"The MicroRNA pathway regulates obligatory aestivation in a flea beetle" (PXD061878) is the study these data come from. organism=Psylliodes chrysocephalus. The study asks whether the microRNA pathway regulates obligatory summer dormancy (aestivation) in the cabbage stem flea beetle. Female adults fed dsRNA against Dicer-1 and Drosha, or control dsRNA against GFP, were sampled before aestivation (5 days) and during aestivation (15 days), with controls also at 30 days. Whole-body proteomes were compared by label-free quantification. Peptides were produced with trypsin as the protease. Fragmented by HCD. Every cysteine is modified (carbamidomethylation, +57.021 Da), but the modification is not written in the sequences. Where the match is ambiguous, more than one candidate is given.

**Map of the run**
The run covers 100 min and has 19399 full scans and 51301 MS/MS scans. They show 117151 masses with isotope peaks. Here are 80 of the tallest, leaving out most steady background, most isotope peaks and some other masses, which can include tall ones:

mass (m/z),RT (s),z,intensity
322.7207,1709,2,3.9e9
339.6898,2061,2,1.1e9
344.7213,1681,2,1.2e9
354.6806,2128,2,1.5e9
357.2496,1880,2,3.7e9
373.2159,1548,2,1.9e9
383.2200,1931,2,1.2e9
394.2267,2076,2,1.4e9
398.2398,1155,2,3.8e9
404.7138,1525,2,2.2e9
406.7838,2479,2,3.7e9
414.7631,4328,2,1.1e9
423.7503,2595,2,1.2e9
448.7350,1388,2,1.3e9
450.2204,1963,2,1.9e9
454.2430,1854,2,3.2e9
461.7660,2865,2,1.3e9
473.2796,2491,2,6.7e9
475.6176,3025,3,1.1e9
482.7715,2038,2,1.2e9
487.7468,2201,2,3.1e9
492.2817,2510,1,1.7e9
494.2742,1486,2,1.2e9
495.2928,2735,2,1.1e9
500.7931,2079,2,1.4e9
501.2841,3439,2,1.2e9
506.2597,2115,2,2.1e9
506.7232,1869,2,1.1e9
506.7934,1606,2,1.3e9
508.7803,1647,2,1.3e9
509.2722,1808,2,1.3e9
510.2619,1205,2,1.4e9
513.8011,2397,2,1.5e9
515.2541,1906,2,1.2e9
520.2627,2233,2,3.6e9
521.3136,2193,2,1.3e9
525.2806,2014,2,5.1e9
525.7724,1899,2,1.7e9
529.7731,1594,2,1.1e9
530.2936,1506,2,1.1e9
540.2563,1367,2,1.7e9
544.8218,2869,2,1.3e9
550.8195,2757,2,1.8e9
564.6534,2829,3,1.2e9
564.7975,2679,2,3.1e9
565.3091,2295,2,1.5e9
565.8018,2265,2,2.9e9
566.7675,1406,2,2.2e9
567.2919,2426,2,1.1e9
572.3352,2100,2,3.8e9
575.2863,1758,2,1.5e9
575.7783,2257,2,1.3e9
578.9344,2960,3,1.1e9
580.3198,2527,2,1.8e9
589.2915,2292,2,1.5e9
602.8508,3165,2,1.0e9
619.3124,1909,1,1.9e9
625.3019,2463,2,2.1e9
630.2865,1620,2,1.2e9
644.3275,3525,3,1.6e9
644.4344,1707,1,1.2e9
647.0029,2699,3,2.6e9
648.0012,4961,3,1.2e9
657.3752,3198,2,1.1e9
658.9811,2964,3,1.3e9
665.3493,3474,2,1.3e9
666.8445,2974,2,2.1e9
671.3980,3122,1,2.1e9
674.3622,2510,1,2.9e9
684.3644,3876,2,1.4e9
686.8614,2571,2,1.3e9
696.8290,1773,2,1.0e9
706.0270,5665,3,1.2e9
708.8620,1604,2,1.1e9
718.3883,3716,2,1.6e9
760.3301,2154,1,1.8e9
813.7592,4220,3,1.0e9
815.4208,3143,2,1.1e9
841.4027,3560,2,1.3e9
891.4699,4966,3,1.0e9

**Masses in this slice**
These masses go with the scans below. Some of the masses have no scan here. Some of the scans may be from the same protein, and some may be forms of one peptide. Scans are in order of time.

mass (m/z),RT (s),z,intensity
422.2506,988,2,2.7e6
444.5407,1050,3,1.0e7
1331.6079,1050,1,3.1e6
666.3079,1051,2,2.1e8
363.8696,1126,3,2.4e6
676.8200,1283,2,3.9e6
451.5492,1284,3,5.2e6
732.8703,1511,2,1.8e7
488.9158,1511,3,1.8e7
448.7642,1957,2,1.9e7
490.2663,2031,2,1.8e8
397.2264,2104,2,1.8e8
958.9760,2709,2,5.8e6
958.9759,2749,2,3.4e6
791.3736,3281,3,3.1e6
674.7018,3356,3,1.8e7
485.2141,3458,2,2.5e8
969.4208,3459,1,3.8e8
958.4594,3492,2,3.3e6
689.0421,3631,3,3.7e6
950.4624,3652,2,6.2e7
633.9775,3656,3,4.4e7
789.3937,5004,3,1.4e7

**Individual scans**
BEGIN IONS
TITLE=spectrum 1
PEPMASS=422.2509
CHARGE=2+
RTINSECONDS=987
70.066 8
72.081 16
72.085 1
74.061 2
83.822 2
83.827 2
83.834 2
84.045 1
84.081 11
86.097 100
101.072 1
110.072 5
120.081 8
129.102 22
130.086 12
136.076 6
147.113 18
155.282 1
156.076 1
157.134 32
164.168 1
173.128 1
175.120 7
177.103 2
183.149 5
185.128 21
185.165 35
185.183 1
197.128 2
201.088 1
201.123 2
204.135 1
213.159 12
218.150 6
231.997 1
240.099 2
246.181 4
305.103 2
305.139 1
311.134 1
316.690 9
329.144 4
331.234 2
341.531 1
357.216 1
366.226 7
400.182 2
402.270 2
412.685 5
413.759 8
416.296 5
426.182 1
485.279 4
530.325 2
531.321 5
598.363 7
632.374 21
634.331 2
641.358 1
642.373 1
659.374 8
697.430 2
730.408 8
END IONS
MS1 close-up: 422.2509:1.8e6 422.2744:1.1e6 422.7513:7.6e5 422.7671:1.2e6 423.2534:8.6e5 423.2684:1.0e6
Annotation:
  147.11 y1 +K
  218.15 y2 +A
  331.23 y3 +I
  402.27 y4 +A
  530.33 y5 +Q
  659.37 y6 +E
  730.41 y7 +A
  185.13 b2 +LA
  129.10 y1-H2O
  130.09 y1-NH3
  201.12 y2-NH3
  641.36 y6-H2O
  157.13 a2
  201.09 internal-AE
  311.13 internal-AEQ-H2O
  329.14 internal-AEQ
  400.18 internal-AEQA
  84.05 immonium E-H2O
  84.08 immonium K-NH3
  86.10 immonium L/I
  101.07 immonium Q
Call: LAEQAIAK
Assignment confidence: confident, 99%
Alternatives: n/a

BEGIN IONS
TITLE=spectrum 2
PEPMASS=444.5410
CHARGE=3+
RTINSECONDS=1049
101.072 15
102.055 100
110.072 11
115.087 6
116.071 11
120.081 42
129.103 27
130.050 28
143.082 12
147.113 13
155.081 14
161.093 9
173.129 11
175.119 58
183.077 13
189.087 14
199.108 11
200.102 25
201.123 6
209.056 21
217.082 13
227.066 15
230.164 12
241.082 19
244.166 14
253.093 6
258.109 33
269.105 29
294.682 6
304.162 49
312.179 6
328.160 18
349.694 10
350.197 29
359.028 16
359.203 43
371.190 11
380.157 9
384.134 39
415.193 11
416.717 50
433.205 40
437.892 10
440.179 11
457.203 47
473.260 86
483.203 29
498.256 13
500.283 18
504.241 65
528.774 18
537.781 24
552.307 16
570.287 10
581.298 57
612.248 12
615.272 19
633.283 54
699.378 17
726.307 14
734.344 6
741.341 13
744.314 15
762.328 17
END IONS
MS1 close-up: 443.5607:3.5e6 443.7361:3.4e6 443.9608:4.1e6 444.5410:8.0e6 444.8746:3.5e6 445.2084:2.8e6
Annotation:
  175.12 y1 +R
  304.16 y2 +E
  433.21 y3 +E
  504.24 y4 +A
  633.28 y5 +E
  762.33 y6 +E
  200.10 b2 +AQ
  328.16 b3 +Q
  457.20 b4 +E
  570.29 b5 +L
  415.19 y3-H2O
  615.27 y5-H2O
  744.31 y6-H2O
  183.08 b2-NH3
  440.18 b4-NH3
  371.19 internal-QEL
  101.07 immonium Q
  102.06 immonium E
Call: AQQELEEAEER
Assignment confidence: confident, 99%
Alternatives: n/a

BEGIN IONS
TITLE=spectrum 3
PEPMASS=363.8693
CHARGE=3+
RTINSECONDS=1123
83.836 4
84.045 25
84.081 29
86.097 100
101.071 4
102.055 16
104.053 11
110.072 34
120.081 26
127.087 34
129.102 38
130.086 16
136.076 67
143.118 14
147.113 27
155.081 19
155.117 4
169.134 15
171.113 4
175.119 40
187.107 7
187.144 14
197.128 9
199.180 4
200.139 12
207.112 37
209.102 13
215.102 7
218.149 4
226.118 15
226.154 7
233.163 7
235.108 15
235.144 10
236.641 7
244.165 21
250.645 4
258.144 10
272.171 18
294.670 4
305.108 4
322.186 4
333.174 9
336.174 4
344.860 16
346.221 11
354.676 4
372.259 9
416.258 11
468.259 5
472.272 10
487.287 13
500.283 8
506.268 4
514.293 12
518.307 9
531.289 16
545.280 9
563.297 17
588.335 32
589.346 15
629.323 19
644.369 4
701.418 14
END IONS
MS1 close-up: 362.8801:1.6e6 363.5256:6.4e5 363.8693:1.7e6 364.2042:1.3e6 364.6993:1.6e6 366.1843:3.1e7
Annotation:
  147.11 y1 +K
  244.17 y2 +P
  372.26 y3 +K
  487.29 y4 +D
  588.34 y5 +T
  294.67 y5(2+)
  701.42 y6 +I
  468.26 y8(2+) +SF
  344.86 y9(3+) +P
  155.08 b2 +GP
  129.10 y1-H2O
  130.09 y1-NH3
  226.15 y2-H2O
  235.14 y4-H2O(2+)
  127.09 a2
  84.08 immonium K-NH3
  86.10 immonium L/I
  120.08 immonium F
Call: GPSFITDKPK
Assignment confidence: confident, 99%
Alternatives: n/a

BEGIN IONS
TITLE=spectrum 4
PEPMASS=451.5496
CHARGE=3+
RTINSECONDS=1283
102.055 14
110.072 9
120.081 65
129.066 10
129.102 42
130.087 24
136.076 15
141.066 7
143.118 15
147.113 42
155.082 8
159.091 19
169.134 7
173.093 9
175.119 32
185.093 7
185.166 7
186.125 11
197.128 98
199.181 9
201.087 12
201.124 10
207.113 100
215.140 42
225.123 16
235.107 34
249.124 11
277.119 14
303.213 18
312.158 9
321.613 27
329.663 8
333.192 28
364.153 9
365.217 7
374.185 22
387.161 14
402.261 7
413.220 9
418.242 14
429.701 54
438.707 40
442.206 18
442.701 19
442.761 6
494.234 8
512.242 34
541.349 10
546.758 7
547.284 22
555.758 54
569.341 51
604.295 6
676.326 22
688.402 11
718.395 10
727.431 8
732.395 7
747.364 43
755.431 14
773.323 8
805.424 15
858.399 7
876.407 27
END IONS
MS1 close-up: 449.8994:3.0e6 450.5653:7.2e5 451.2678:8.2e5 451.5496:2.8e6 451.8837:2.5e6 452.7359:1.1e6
Annotation:
  147.11 y1 +K
  303.21 y2 +R
  418.24 y3 +D
  547.28 y4 +E
  676.33 y5 +E
  747.36 y6 +A
  374.19 y6(2+)
  876.41 y7 +Q(+0.98)
  438.71 y7(2+)
  512.24 y8(2+) +F
  555.76 y9(2+) +S
  129.10 y1-H2O
  130.09 y1-NH3
  329.66 y5-H2O(2+)
  858.40 y7-H2O
  429.70 y7-H2O(2+)
  546.76 y9-H2O(2+)
  225.12 b2-H2O
  312.16 b3-H2O
  102.06 a1
  215.14 a2
  173.09 internal-Q(+0.98)A-CO
  201.09 internal-Q(+0.98)A
  201.12 internal-LS
  207.11 internal-SF-CO
  235.11 internal-SF
  249.12 internal-FQ(+0.98)-CO
  277.12 internal-FQ(+0.98)
  364.15 internal-SFQ(+0.98)
  120.08 immonium F
Call: ELSFQ(+0.98)AEEDRK
Assignment confidence: confident, 99%
Alternatives: n/a

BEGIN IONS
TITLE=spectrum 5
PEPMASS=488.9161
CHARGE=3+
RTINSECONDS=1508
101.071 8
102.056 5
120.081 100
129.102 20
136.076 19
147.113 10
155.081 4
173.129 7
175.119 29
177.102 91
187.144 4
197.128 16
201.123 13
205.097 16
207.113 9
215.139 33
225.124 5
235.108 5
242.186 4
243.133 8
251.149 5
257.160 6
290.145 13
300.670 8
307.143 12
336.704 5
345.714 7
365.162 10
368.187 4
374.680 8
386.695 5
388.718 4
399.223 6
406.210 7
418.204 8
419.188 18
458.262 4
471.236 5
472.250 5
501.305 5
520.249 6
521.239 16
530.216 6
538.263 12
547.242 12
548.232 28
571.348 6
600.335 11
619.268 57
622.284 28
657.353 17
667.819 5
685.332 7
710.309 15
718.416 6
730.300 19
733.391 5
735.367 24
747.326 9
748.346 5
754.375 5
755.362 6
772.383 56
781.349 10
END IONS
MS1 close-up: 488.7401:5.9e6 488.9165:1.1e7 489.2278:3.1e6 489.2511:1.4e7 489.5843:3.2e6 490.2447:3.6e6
Annotation:
  175.12 y1 +R
  290.15 y2 +D
  419.19 y3 +E
  548.23 y4 +E
  619.27 y5 +A
  747.33 y6 +Q
  242.19 b2 +IK
  571.35 b5 +ELS
  718.42 b6 +F
  530.22 y4-H2O
  730.30 y6-NH3
  365.16 y6-H2O(2+)
  667.82 y11-NH3(2+)
  458.26 internal-KELS
  101.07 immonium Q
  102.06 immonium E
  120.08 immonium F
Call: IKELSFQAEEDR
Assignment confidence: confident, 99%
Alternatives: n/a

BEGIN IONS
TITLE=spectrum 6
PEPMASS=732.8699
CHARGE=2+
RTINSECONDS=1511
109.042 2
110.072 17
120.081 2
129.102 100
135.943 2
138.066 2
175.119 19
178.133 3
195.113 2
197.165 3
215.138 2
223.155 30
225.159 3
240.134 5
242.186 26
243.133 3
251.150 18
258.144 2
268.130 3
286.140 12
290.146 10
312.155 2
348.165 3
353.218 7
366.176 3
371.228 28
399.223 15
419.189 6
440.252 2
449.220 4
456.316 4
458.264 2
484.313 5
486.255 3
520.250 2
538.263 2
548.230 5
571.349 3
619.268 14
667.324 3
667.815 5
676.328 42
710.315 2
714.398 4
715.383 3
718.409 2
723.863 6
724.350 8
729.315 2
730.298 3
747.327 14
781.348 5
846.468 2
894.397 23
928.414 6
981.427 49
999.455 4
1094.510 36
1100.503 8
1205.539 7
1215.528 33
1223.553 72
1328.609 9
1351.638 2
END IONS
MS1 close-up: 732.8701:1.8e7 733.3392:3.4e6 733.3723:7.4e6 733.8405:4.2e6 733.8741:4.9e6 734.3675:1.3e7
The same neutral mass as scan 5, at another charge and at about the same time. Shared peaks include scan 5's b5, b6, y1, y2, y3, y4, y5 and y6.
Annotation:
  175.12 y1 +R
  290.15 y2 +D
  419.19 y3 +E
  548.23 y4 +E
  619.27 y5 +A
  747.33 y6 +Q
  894.40 y7 +F
  981.43 y8 +S
  1094.51 y9 +L
  1223.55 y10 +E
  1351.64 y11 +K
  676.33 y11(2+)
  242.19 b2 +IK
  371.23 b3 +E
  484.31 b4 +L
  571.35 b5 +S
  718.41 b6 +F
  846.47 b7 +Q
  729.32 y6-H2O
  730.30 y6-NH3
  1205.54 y10-H2O
  667.32 y11-H2O(2+)
  667.82 y11-NH3(2+)
  225.16 b2-NH3
  353.22 b3-H2O
  456.32 a4
  723.86 parent-H2O(2+)
  724.35 parent-NH3(2+)
  215.14 internal-EL-CO
  240.13 internal-KE-H2O
  243.13 internal-EL
  258.14 internal-KE
  458.26 internal-KELS
  120.08 immonium F
Call: IKELSFQAEEDR
Assignment confidence: confident, 99%
Alternatives: n/a

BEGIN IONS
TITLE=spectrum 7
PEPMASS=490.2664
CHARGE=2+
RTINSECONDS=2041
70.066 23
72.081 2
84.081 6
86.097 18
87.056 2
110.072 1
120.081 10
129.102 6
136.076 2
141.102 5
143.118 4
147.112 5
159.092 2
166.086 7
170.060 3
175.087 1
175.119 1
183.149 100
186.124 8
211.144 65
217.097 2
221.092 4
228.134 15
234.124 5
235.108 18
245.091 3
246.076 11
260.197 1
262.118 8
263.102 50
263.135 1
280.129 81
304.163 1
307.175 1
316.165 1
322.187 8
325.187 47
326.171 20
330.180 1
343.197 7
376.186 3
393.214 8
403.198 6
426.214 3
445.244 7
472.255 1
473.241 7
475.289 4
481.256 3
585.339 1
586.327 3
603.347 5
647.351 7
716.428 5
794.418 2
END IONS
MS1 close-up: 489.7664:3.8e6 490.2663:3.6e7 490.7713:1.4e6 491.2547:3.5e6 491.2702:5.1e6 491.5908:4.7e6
Annotation:
  147.11 y1 +K
  260.20 y2 +L
  475.29 y4 +SQ
  603.35 y5 +Q
  716.43 y6 +I
  263.10 b2 +DF
  376.19 b3 +I
  129.10 y1-H2O
  585.34 y5-H2O
  245.09 b2-H2O
  235.11 a2
  481.26 parent-NH3(2+)
  84.08 immonium K-NH3
  86.10 immonium L/I
  120.08 immonium F
Call: DFIQSQLK via the M+1 peak
Assignment confidence: confident, 99%
Alternatives: n/a

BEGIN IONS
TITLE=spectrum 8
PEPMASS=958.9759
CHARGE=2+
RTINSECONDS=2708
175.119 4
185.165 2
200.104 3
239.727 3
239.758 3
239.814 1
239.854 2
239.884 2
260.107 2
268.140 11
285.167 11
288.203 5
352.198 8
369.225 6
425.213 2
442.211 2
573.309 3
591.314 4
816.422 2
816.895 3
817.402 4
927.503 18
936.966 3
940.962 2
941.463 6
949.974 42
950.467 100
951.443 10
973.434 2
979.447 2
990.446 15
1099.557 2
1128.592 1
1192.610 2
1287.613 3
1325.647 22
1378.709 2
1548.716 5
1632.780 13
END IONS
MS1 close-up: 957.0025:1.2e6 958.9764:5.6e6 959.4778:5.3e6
Annotation:
  175.12 y1 +R
  369.23 y3 +PP
  927.50 y9
  1099.56 y11 +GD
  1287.61 y13 +GM
  1632.78 y16 +PTF
  816.90 y16(2+)
  285.17 b2 +QR
  990.45 b9
  1548.72 b15
  352.20 y3-NH3
  268.14 b2-NH3
  949.97 parent-H2O(2+)
  950.47 parent-NH3(2+)
  817.40 y16(2+)+i
Call: QRPTFGMGDSLGGPFPPR
Assignment confidence: probable, 90%
Alternatives: n/a

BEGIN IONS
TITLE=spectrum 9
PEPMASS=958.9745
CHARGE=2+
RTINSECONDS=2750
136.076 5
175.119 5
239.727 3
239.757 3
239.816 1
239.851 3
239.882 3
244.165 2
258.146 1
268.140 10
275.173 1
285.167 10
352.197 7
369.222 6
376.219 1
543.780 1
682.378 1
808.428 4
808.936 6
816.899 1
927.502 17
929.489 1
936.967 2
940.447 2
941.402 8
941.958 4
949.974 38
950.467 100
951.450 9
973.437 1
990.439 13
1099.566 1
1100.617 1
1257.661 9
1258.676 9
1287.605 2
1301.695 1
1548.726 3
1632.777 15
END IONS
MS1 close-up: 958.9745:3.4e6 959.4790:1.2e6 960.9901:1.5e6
The same precursor as scan 8. The peaks in common include that scan's b15, y1, y3, y9, y11, y13, y16 and y16(2+).
Annotation:
  175.12 y1 +R
  369.22 y3 +PP
  927.50 y9
  1099.57 y11 +GD
  1287.61 y13 +GM
  1632.78 y16 +PTF
  816.90 y16(2+)
  285.17 b2 +QR
  990.44 b9
  1548.73 b15
  352.20 y3-NH3
  268.14 b2-NH3
  973.44 b9-NH3
  949.97 parent-H2O(2+)
  950.47 parent-NH3(2+)
  258.15 internal-SLG
Call: QRPTFGMGDSLGGPFPPR
Assignment confidence: probable, 90%
Alternatives: n/a

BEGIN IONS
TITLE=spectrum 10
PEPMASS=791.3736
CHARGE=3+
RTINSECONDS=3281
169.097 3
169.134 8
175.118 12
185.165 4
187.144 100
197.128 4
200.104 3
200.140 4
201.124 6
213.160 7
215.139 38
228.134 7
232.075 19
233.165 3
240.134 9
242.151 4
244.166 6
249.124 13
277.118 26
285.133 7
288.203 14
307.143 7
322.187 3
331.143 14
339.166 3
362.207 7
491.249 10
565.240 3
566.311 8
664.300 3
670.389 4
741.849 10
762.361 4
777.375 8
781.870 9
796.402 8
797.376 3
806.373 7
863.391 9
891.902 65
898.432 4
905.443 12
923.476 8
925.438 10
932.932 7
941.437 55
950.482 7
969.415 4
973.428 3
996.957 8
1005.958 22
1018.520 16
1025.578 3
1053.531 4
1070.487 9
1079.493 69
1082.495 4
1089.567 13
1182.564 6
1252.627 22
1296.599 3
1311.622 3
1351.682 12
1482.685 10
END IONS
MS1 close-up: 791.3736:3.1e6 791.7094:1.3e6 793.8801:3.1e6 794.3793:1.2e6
Annotation:
  175.12 y1 +R
  322.19 y2 +F
  566.31 y4 +MI
  796.40 y6 +TE
  925.44 y7 +E
  1053.53 y8 +K
  1311.62 y10 +EE
  1482.69 y12 +GN
  741.85 y12(2+)
  806.37 y13(2+) +E
  863.39 y14(2+) +N
  891.90 y15(2+) +G
  941.44 y16(2+) +V
  1005.96 y17(2+) +E
  1079.49 y18(2+) +F
  215.14 b2 +TI
  362.21 b3 +F
  491.25 b4 +E
  969.42 b17(2+)
  932.93 y16-NH3(2+)
  996.96 y17-H2O(2+)
  1070.49 y18-H2O(2+)
  197.13 b2-H2O
  187.14 a2
  249.12 internal-FE-CO
  277.12 internal-FE
Call: TIFEVGNEGNEEKETEMIFR
Assignment confidence: confident, 99%
Alternatives: n/a

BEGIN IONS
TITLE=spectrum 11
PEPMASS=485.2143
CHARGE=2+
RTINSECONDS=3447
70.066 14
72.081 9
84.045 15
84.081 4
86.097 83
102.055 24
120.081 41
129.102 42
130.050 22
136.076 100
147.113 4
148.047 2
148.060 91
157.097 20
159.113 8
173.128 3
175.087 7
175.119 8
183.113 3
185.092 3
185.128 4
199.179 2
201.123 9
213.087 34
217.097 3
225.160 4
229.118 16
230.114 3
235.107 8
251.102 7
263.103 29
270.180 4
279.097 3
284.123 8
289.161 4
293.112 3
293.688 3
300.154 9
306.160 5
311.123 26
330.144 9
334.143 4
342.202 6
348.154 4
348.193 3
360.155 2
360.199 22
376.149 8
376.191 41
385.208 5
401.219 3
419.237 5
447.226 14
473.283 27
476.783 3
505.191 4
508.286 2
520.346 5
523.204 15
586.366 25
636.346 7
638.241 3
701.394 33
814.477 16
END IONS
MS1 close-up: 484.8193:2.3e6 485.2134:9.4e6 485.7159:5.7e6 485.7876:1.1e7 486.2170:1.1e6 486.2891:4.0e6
Annotation:
  148.06 y1 +E
  311.12 y2 +Y
  523.20 y4 +PD
  263.10 b2 +FD
  376.19 b3 +L
  447.23 b4 +A
  130.05 y1-H2O
  293.11 y2-H2O
  505.19 y4-H2O
  235.11 a2
  348.19 a3
  185.09 internal-PD-CO
  185.13 internal-LA
  201.12 internal-DL-CO
  213.09 internal-PD
  229.12 internal-DL
  251.10 internal-DY-CO
  279.10 internal-DY
  284.12 internal-APD
  300.15 internal-DLA
  376.15 internal-PDY
  70.07 immonium P
  84.05 immonium E-H2O
  86.10 immonium L/I
  102.06 immonium E
  120.08 immonium F
  136.08 immonium Y
Call: FDLAPDYE
Assignment confidence: confident, 99%
Alternatives: n/a
Apparently also in the isolation window: GVLDLLANR (2+), giving b2 157.10, y1 175.12, b3 270.18, y2 289.16, y3 360.20, b4 385.21, y4 473.28, y5 586.37, y6 701.39, y7 814.48

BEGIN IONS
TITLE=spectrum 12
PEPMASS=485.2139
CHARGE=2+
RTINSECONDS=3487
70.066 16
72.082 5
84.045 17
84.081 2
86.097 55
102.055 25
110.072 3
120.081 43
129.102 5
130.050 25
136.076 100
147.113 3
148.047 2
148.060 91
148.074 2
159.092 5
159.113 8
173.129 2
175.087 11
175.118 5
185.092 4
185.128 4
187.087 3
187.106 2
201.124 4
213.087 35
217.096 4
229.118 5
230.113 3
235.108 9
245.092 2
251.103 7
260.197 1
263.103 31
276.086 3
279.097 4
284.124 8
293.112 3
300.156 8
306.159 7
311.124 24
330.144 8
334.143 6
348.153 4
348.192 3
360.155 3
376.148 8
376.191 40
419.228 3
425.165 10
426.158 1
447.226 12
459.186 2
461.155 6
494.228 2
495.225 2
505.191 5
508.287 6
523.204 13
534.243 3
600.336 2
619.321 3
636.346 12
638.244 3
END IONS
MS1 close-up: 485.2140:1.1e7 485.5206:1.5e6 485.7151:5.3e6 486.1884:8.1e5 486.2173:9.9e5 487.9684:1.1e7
The same precursor as scan 11. The peaks in common include that scan's b2, b3, b4, y1, y2 and y4.
Annotation:
  148.06 y1 +E
  311.12 y2 +Y
  523.20 y4 +PD
  263.10 b2 +FD
  376.19 b3 +L
  447.23 b4 +A
  130.05 y1-H2O
  293.11 y2-H2O
  505.19 y4-H2O
  245.09 b2-H2O
  235.11 a2
  348.19 a3
  419.23 a4
  185.09 internal-PD-CO
  185.13 internal-LA
  201.12 internal-DL-CO
  213.09 internal-PD
  229.12 internal-DL
  251.10 internal-DY-CO
  279.10 internal-DY
  284.12 internal-APD
  300.16 internal-DLA
  376.15 internal-PDY
  70.07 immonium P
  84.05 immonium E-H2O
  86.10 immonium L/I
  102.06 immonium E
  120.08 immonium F
  136.08 immonium Y
Call: FDLAPDYE
Assignment confidence: confident, 99%
Alternatives: n/a

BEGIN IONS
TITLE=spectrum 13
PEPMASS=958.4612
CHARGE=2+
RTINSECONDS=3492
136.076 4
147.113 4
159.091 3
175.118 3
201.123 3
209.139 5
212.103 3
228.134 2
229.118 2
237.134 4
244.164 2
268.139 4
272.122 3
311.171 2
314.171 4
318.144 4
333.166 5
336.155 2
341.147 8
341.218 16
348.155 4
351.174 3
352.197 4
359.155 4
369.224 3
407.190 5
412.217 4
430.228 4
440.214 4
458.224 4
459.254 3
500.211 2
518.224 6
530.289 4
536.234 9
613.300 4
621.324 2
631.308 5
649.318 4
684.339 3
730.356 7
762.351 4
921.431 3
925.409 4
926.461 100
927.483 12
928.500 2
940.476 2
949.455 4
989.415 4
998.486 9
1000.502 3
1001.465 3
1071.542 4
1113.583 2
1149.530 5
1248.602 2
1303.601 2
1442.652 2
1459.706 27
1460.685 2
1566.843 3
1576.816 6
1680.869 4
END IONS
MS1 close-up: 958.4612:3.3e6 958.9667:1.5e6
Relative to scan 9, this peptide measures about 1.03 Da lighter. Shared peaks include that scan's y1 and y3. Shifted by that mass: scan 9's b9 to 989.42.
Annotation:
  175.12 y1 +R
  369.22 y3 +PP
  1303.60 y13
  268.14 b2 +(-17.03)-QR
  613.30 b5 +PTF
  989.42 b9
  352.20 y3-NH3
  925.41 b9-CH4SO
  926.46 parent-CH4SO(2+)
  949.46 parent-H2O(2+)
Call: (-17.03)-QRPTFGM(+15.99)GDSLGGPFPPR
Assignment confidence: probable, 90%
Alternatives: n/a
Apparently also in the isolation window: VGDSVPNVDLFEDAPTNK (2+), giving y1 147.11, b3 272.12, b4 359.16, b5 458.22, y4 459.25, y5 530.29, y8 921.43, y11 1248.60, y13 1459.71

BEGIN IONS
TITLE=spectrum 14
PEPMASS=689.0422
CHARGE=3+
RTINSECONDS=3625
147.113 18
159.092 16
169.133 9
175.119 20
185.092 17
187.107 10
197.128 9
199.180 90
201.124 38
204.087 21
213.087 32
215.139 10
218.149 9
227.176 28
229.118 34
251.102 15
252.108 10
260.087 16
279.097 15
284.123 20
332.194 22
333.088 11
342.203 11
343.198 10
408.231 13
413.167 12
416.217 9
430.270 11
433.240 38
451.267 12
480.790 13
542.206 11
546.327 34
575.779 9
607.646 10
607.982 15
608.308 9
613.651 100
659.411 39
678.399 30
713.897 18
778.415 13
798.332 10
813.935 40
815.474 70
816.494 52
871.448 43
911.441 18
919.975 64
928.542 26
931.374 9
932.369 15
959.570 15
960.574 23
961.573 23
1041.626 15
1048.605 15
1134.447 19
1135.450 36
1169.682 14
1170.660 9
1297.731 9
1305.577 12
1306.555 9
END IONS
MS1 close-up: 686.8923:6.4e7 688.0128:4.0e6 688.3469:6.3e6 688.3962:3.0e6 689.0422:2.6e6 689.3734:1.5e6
Annotation:
  175.12 y1 +R
  451.27 y3 +YI
  678.40 y5 +NL
  408.23 y6(2+) +H
  928.54 y7 +I
  1041.63 y8 +L
  1169.68 y9 +Q
  1297.73 y10 +Q
  713.90 y11(2+) +E
  778.42 y12(2+) +E
  813.94 y13(2+) +A
  871.45 y14(2+) +D
  919.98 y15(2+) +P
  613.65 y15(3+)
  227.18 b2 +LI
  199.18 a2
  284.12 internal-PDA
  413.17 internal-PDAE
  542.21 internal-PDAEE
Call: LIPDAEEQQLIHNLYIR
Assignment confidence: confident, 99%
Alternatives: n/a

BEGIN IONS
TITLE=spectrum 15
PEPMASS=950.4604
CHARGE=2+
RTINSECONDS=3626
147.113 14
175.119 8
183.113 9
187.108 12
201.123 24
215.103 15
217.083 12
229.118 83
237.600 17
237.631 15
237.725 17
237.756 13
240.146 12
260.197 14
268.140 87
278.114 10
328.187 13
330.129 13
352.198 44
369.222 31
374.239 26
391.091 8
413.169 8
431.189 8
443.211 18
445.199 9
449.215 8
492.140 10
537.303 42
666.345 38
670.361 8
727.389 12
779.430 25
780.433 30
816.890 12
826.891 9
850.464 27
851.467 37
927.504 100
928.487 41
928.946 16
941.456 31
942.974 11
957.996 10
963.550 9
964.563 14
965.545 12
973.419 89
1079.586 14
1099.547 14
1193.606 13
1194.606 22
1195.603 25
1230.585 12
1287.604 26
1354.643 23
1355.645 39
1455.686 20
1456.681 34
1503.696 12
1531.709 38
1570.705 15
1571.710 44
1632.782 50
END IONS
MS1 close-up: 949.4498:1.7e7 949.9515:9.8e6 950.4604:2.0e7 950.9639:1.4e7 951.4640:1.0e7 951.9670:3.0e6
Relative to scan 13, the neutral mass is about 16.00 Da lighter. The peaks in common include that scan's b2, y1 and y3. Moved by the same mass: scan 13's b9 to 973.42.
Annotation:
  175.12 y1 +R
  369.22 y3 +PP
  670.36 y6 +GPF
  727.39 y7 +G
  927.50 y9 +SL
  1099.55 y11 +GD
  1230.59 y12 +M
  1632.78 y16
  816.89 y16(2+)
  268.14 b2 +(-17.03)-QR
  973.42 b9
  1287.60 b13
  1531.71 b15 +PF
  352.20 y3-NH3
  449.22 b4-NH3
  240.15 a2
  1503.70 a15
  941.46 parent-H2O(2+)
Call: (-17.03)-QRPTFGMGDSLGGPFPPR
Assignment confidence: confident, 99%
Alternatives: n/a

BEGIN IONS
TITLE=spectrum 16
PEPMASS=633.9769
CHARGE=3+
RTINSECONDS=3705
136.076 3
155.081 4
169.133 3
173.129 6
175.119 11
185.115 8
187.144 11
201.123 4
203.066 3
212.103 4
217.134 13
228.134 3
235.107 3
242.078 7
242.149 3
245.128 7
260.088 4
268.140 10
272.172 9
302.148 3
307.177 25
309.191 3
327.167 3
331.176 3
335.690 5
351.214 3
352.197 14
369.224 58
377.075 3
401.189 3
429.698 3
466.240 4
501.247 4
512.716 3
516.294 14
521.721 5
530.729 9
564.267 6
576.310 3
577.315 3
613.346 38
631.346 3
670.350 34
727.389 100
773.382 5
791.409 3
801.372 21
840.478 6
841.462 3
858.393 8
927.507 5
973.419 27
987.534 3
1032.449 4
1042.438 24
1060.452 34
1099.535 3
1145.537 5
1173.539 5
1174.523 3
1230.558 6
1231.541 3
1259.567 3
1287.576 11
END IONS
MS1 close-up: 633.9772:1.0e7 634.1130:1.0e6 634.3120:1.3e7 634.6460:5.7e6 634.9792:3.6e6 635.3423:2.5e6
The same neutral mass as scan 15, at another charge. The peaks in common include scan 15's b2, b9, b13, y1, y3, y7 and y9.
Annotation:
  175.12 y1 +R
  272.17 y2 +P
  369.22 y3 +P
  185.12 y3(2+)
  516.29 y4 +F
  613.35 y5 +P
  307.18 y5(2+)
  335.69 y6(2+) +G
  727.39 y7 +G
  840.48 y8 +L
  927.51 y9 +S
  268.14 b2 +(-17.03)-QR
  466.24 b4 +PT
  801.37 b7 +FGM
  401.19 b7(2+)
  858.39 b8 +G
  429.70 b8(2+)
  973.42 b9 +D
  1060.45 b10 +S
  530.73 b10(2+)
  1173.54 b11 +L
  1230.56 b12 +G
  1287.58 b13 +G
  351.21 y3-H2O
  352.20 y3-NH3
  1042.44 b10-H2O
  521.72 b10-H2O(2+)
  1145.54 a11
  155.08 internal-GP
  173.13 internal-SL-CO
  201.12 internal-SL
  203.07 internal-DS
  212.10 internal-GGP
  217.13 internal-PF-CO
  228.13 internal-LGG
  242.08 internal-GDS-H2O
  245.13 internal-PF
  260.09 internal-GDS
  302.15 internal-GPF
Call: (-17.03)-QRPTFGMGDSLGGPFPPR
Assignment confidence: confident, 99%
Alternatives: n/a

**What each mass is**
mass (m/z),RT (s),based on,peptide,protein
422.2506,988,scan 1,LAEQAIAK,"Myosin heavy chain, muscle (A0A9P0CBR1)"
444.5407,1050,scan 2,AQQELEEAEER,"Myosin heavy chain, muscle (A0A9P0CBR1)"
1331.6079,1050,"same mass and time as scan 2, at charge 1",AQQELEEAEER,"Myosin heavy chain, muscle (A0A9P0CBR1)"
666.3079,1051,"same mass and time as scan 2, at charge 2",AQQELEEAEER,"Myosin heavy chain, muscle (A0A9P0CBR1)"
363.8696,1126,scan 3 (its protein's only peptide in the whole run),GPSFITDKPK,Tetraspanin (A0A9P0GJ77) (rests on one peptide)
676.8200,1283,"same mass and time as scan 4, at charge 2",ELSFQ(+0.98)AEEDRK,"Myosin heavy chain, muscle (A0A9P0CBR1)"
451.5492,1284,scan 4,ELSFQ(+0.98)AEEDRK,"Myosin heavy chain, muscle (A0A9P0CBR1)"
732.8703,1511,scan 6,IKELSFQAEEDR,"Myosin heavy chain, muscle (A0A9P0CBR1)"
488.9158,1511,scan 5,IKELSFQAEEDR,"Myosin heavy chain, muscle (A0A9P0CBR1)"
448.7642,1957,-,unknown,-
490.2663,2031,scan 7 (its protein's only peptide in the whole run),DFIQSQLK via the M+1 peak,Tetraspanin (A0A9P0GJ77) (rests on one peptide)
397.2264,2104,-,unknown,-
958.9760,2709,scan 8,QRPTFGMGDSLGGPFPPR,"Myosin heavy chain, muscle (A0A9P0CBR1)"
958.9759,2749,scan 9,QRPTFGMGDSLGGPFPPR,"Myosin heavy chain, muscle (A0A9P0CBR1)"
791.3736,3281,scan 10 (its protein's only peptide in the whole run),TIFEVGNEGNEEKETEMIFR,Protein sleepless (A0A9P0GIP3) (rests on one peptide)
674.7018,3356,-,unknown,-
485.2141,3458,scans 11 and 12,FDLAPDYE,"Myosin heavy chain, muscle (A0A9P0CBR1)"
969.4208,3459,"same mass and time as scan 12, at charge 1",FDLAPDYE,"Myosin heavy chain, muscle (A0A9P0CBR1)"
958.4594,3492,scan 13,(-17.03)-QRPTFGM(+15.99)GDSLGGPFPPR,"Myosin heavy chain, muscle (A0A9P0CBR1)"
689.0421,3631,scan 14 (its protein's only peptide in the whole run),LIPDAEEQQLIHNLYIR,HotDog ACOT-type domain-containing protein (A0A9P0G5K2) (rests on one peptide)
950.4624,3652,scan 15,(-17.03)-QRPTFGMGDSLGGPFPPR,"Myosin heavy chain, muscle (A0A9P0CBR1)"
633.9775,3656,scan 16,(-17.03)-QRPTFGMGDSLGGPFPPR,"Myosin heavy chain, muscle (A0A9P0CBR1)"
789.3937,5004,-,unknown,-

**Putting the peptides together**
- Scans 1, 2, 4, 5, 6, 8, 9, 11, 12, 13, 15 and 16: 6 peptides of Myosin heavy chain, muscle (PSYICH_LOCUS1747, A0A9P0CBR1). These scans cover residues 1844-1856, 1896-1906, 1909-1916 and 1937-1962 of its 1962 residues.
- Scans 3 and 7: 2 peptides of Tetraspanin (PSYICH_LOCUS15351, A0A9P0GJ77). These scans cover residues 143-150 and 156-165 of its 231 residues.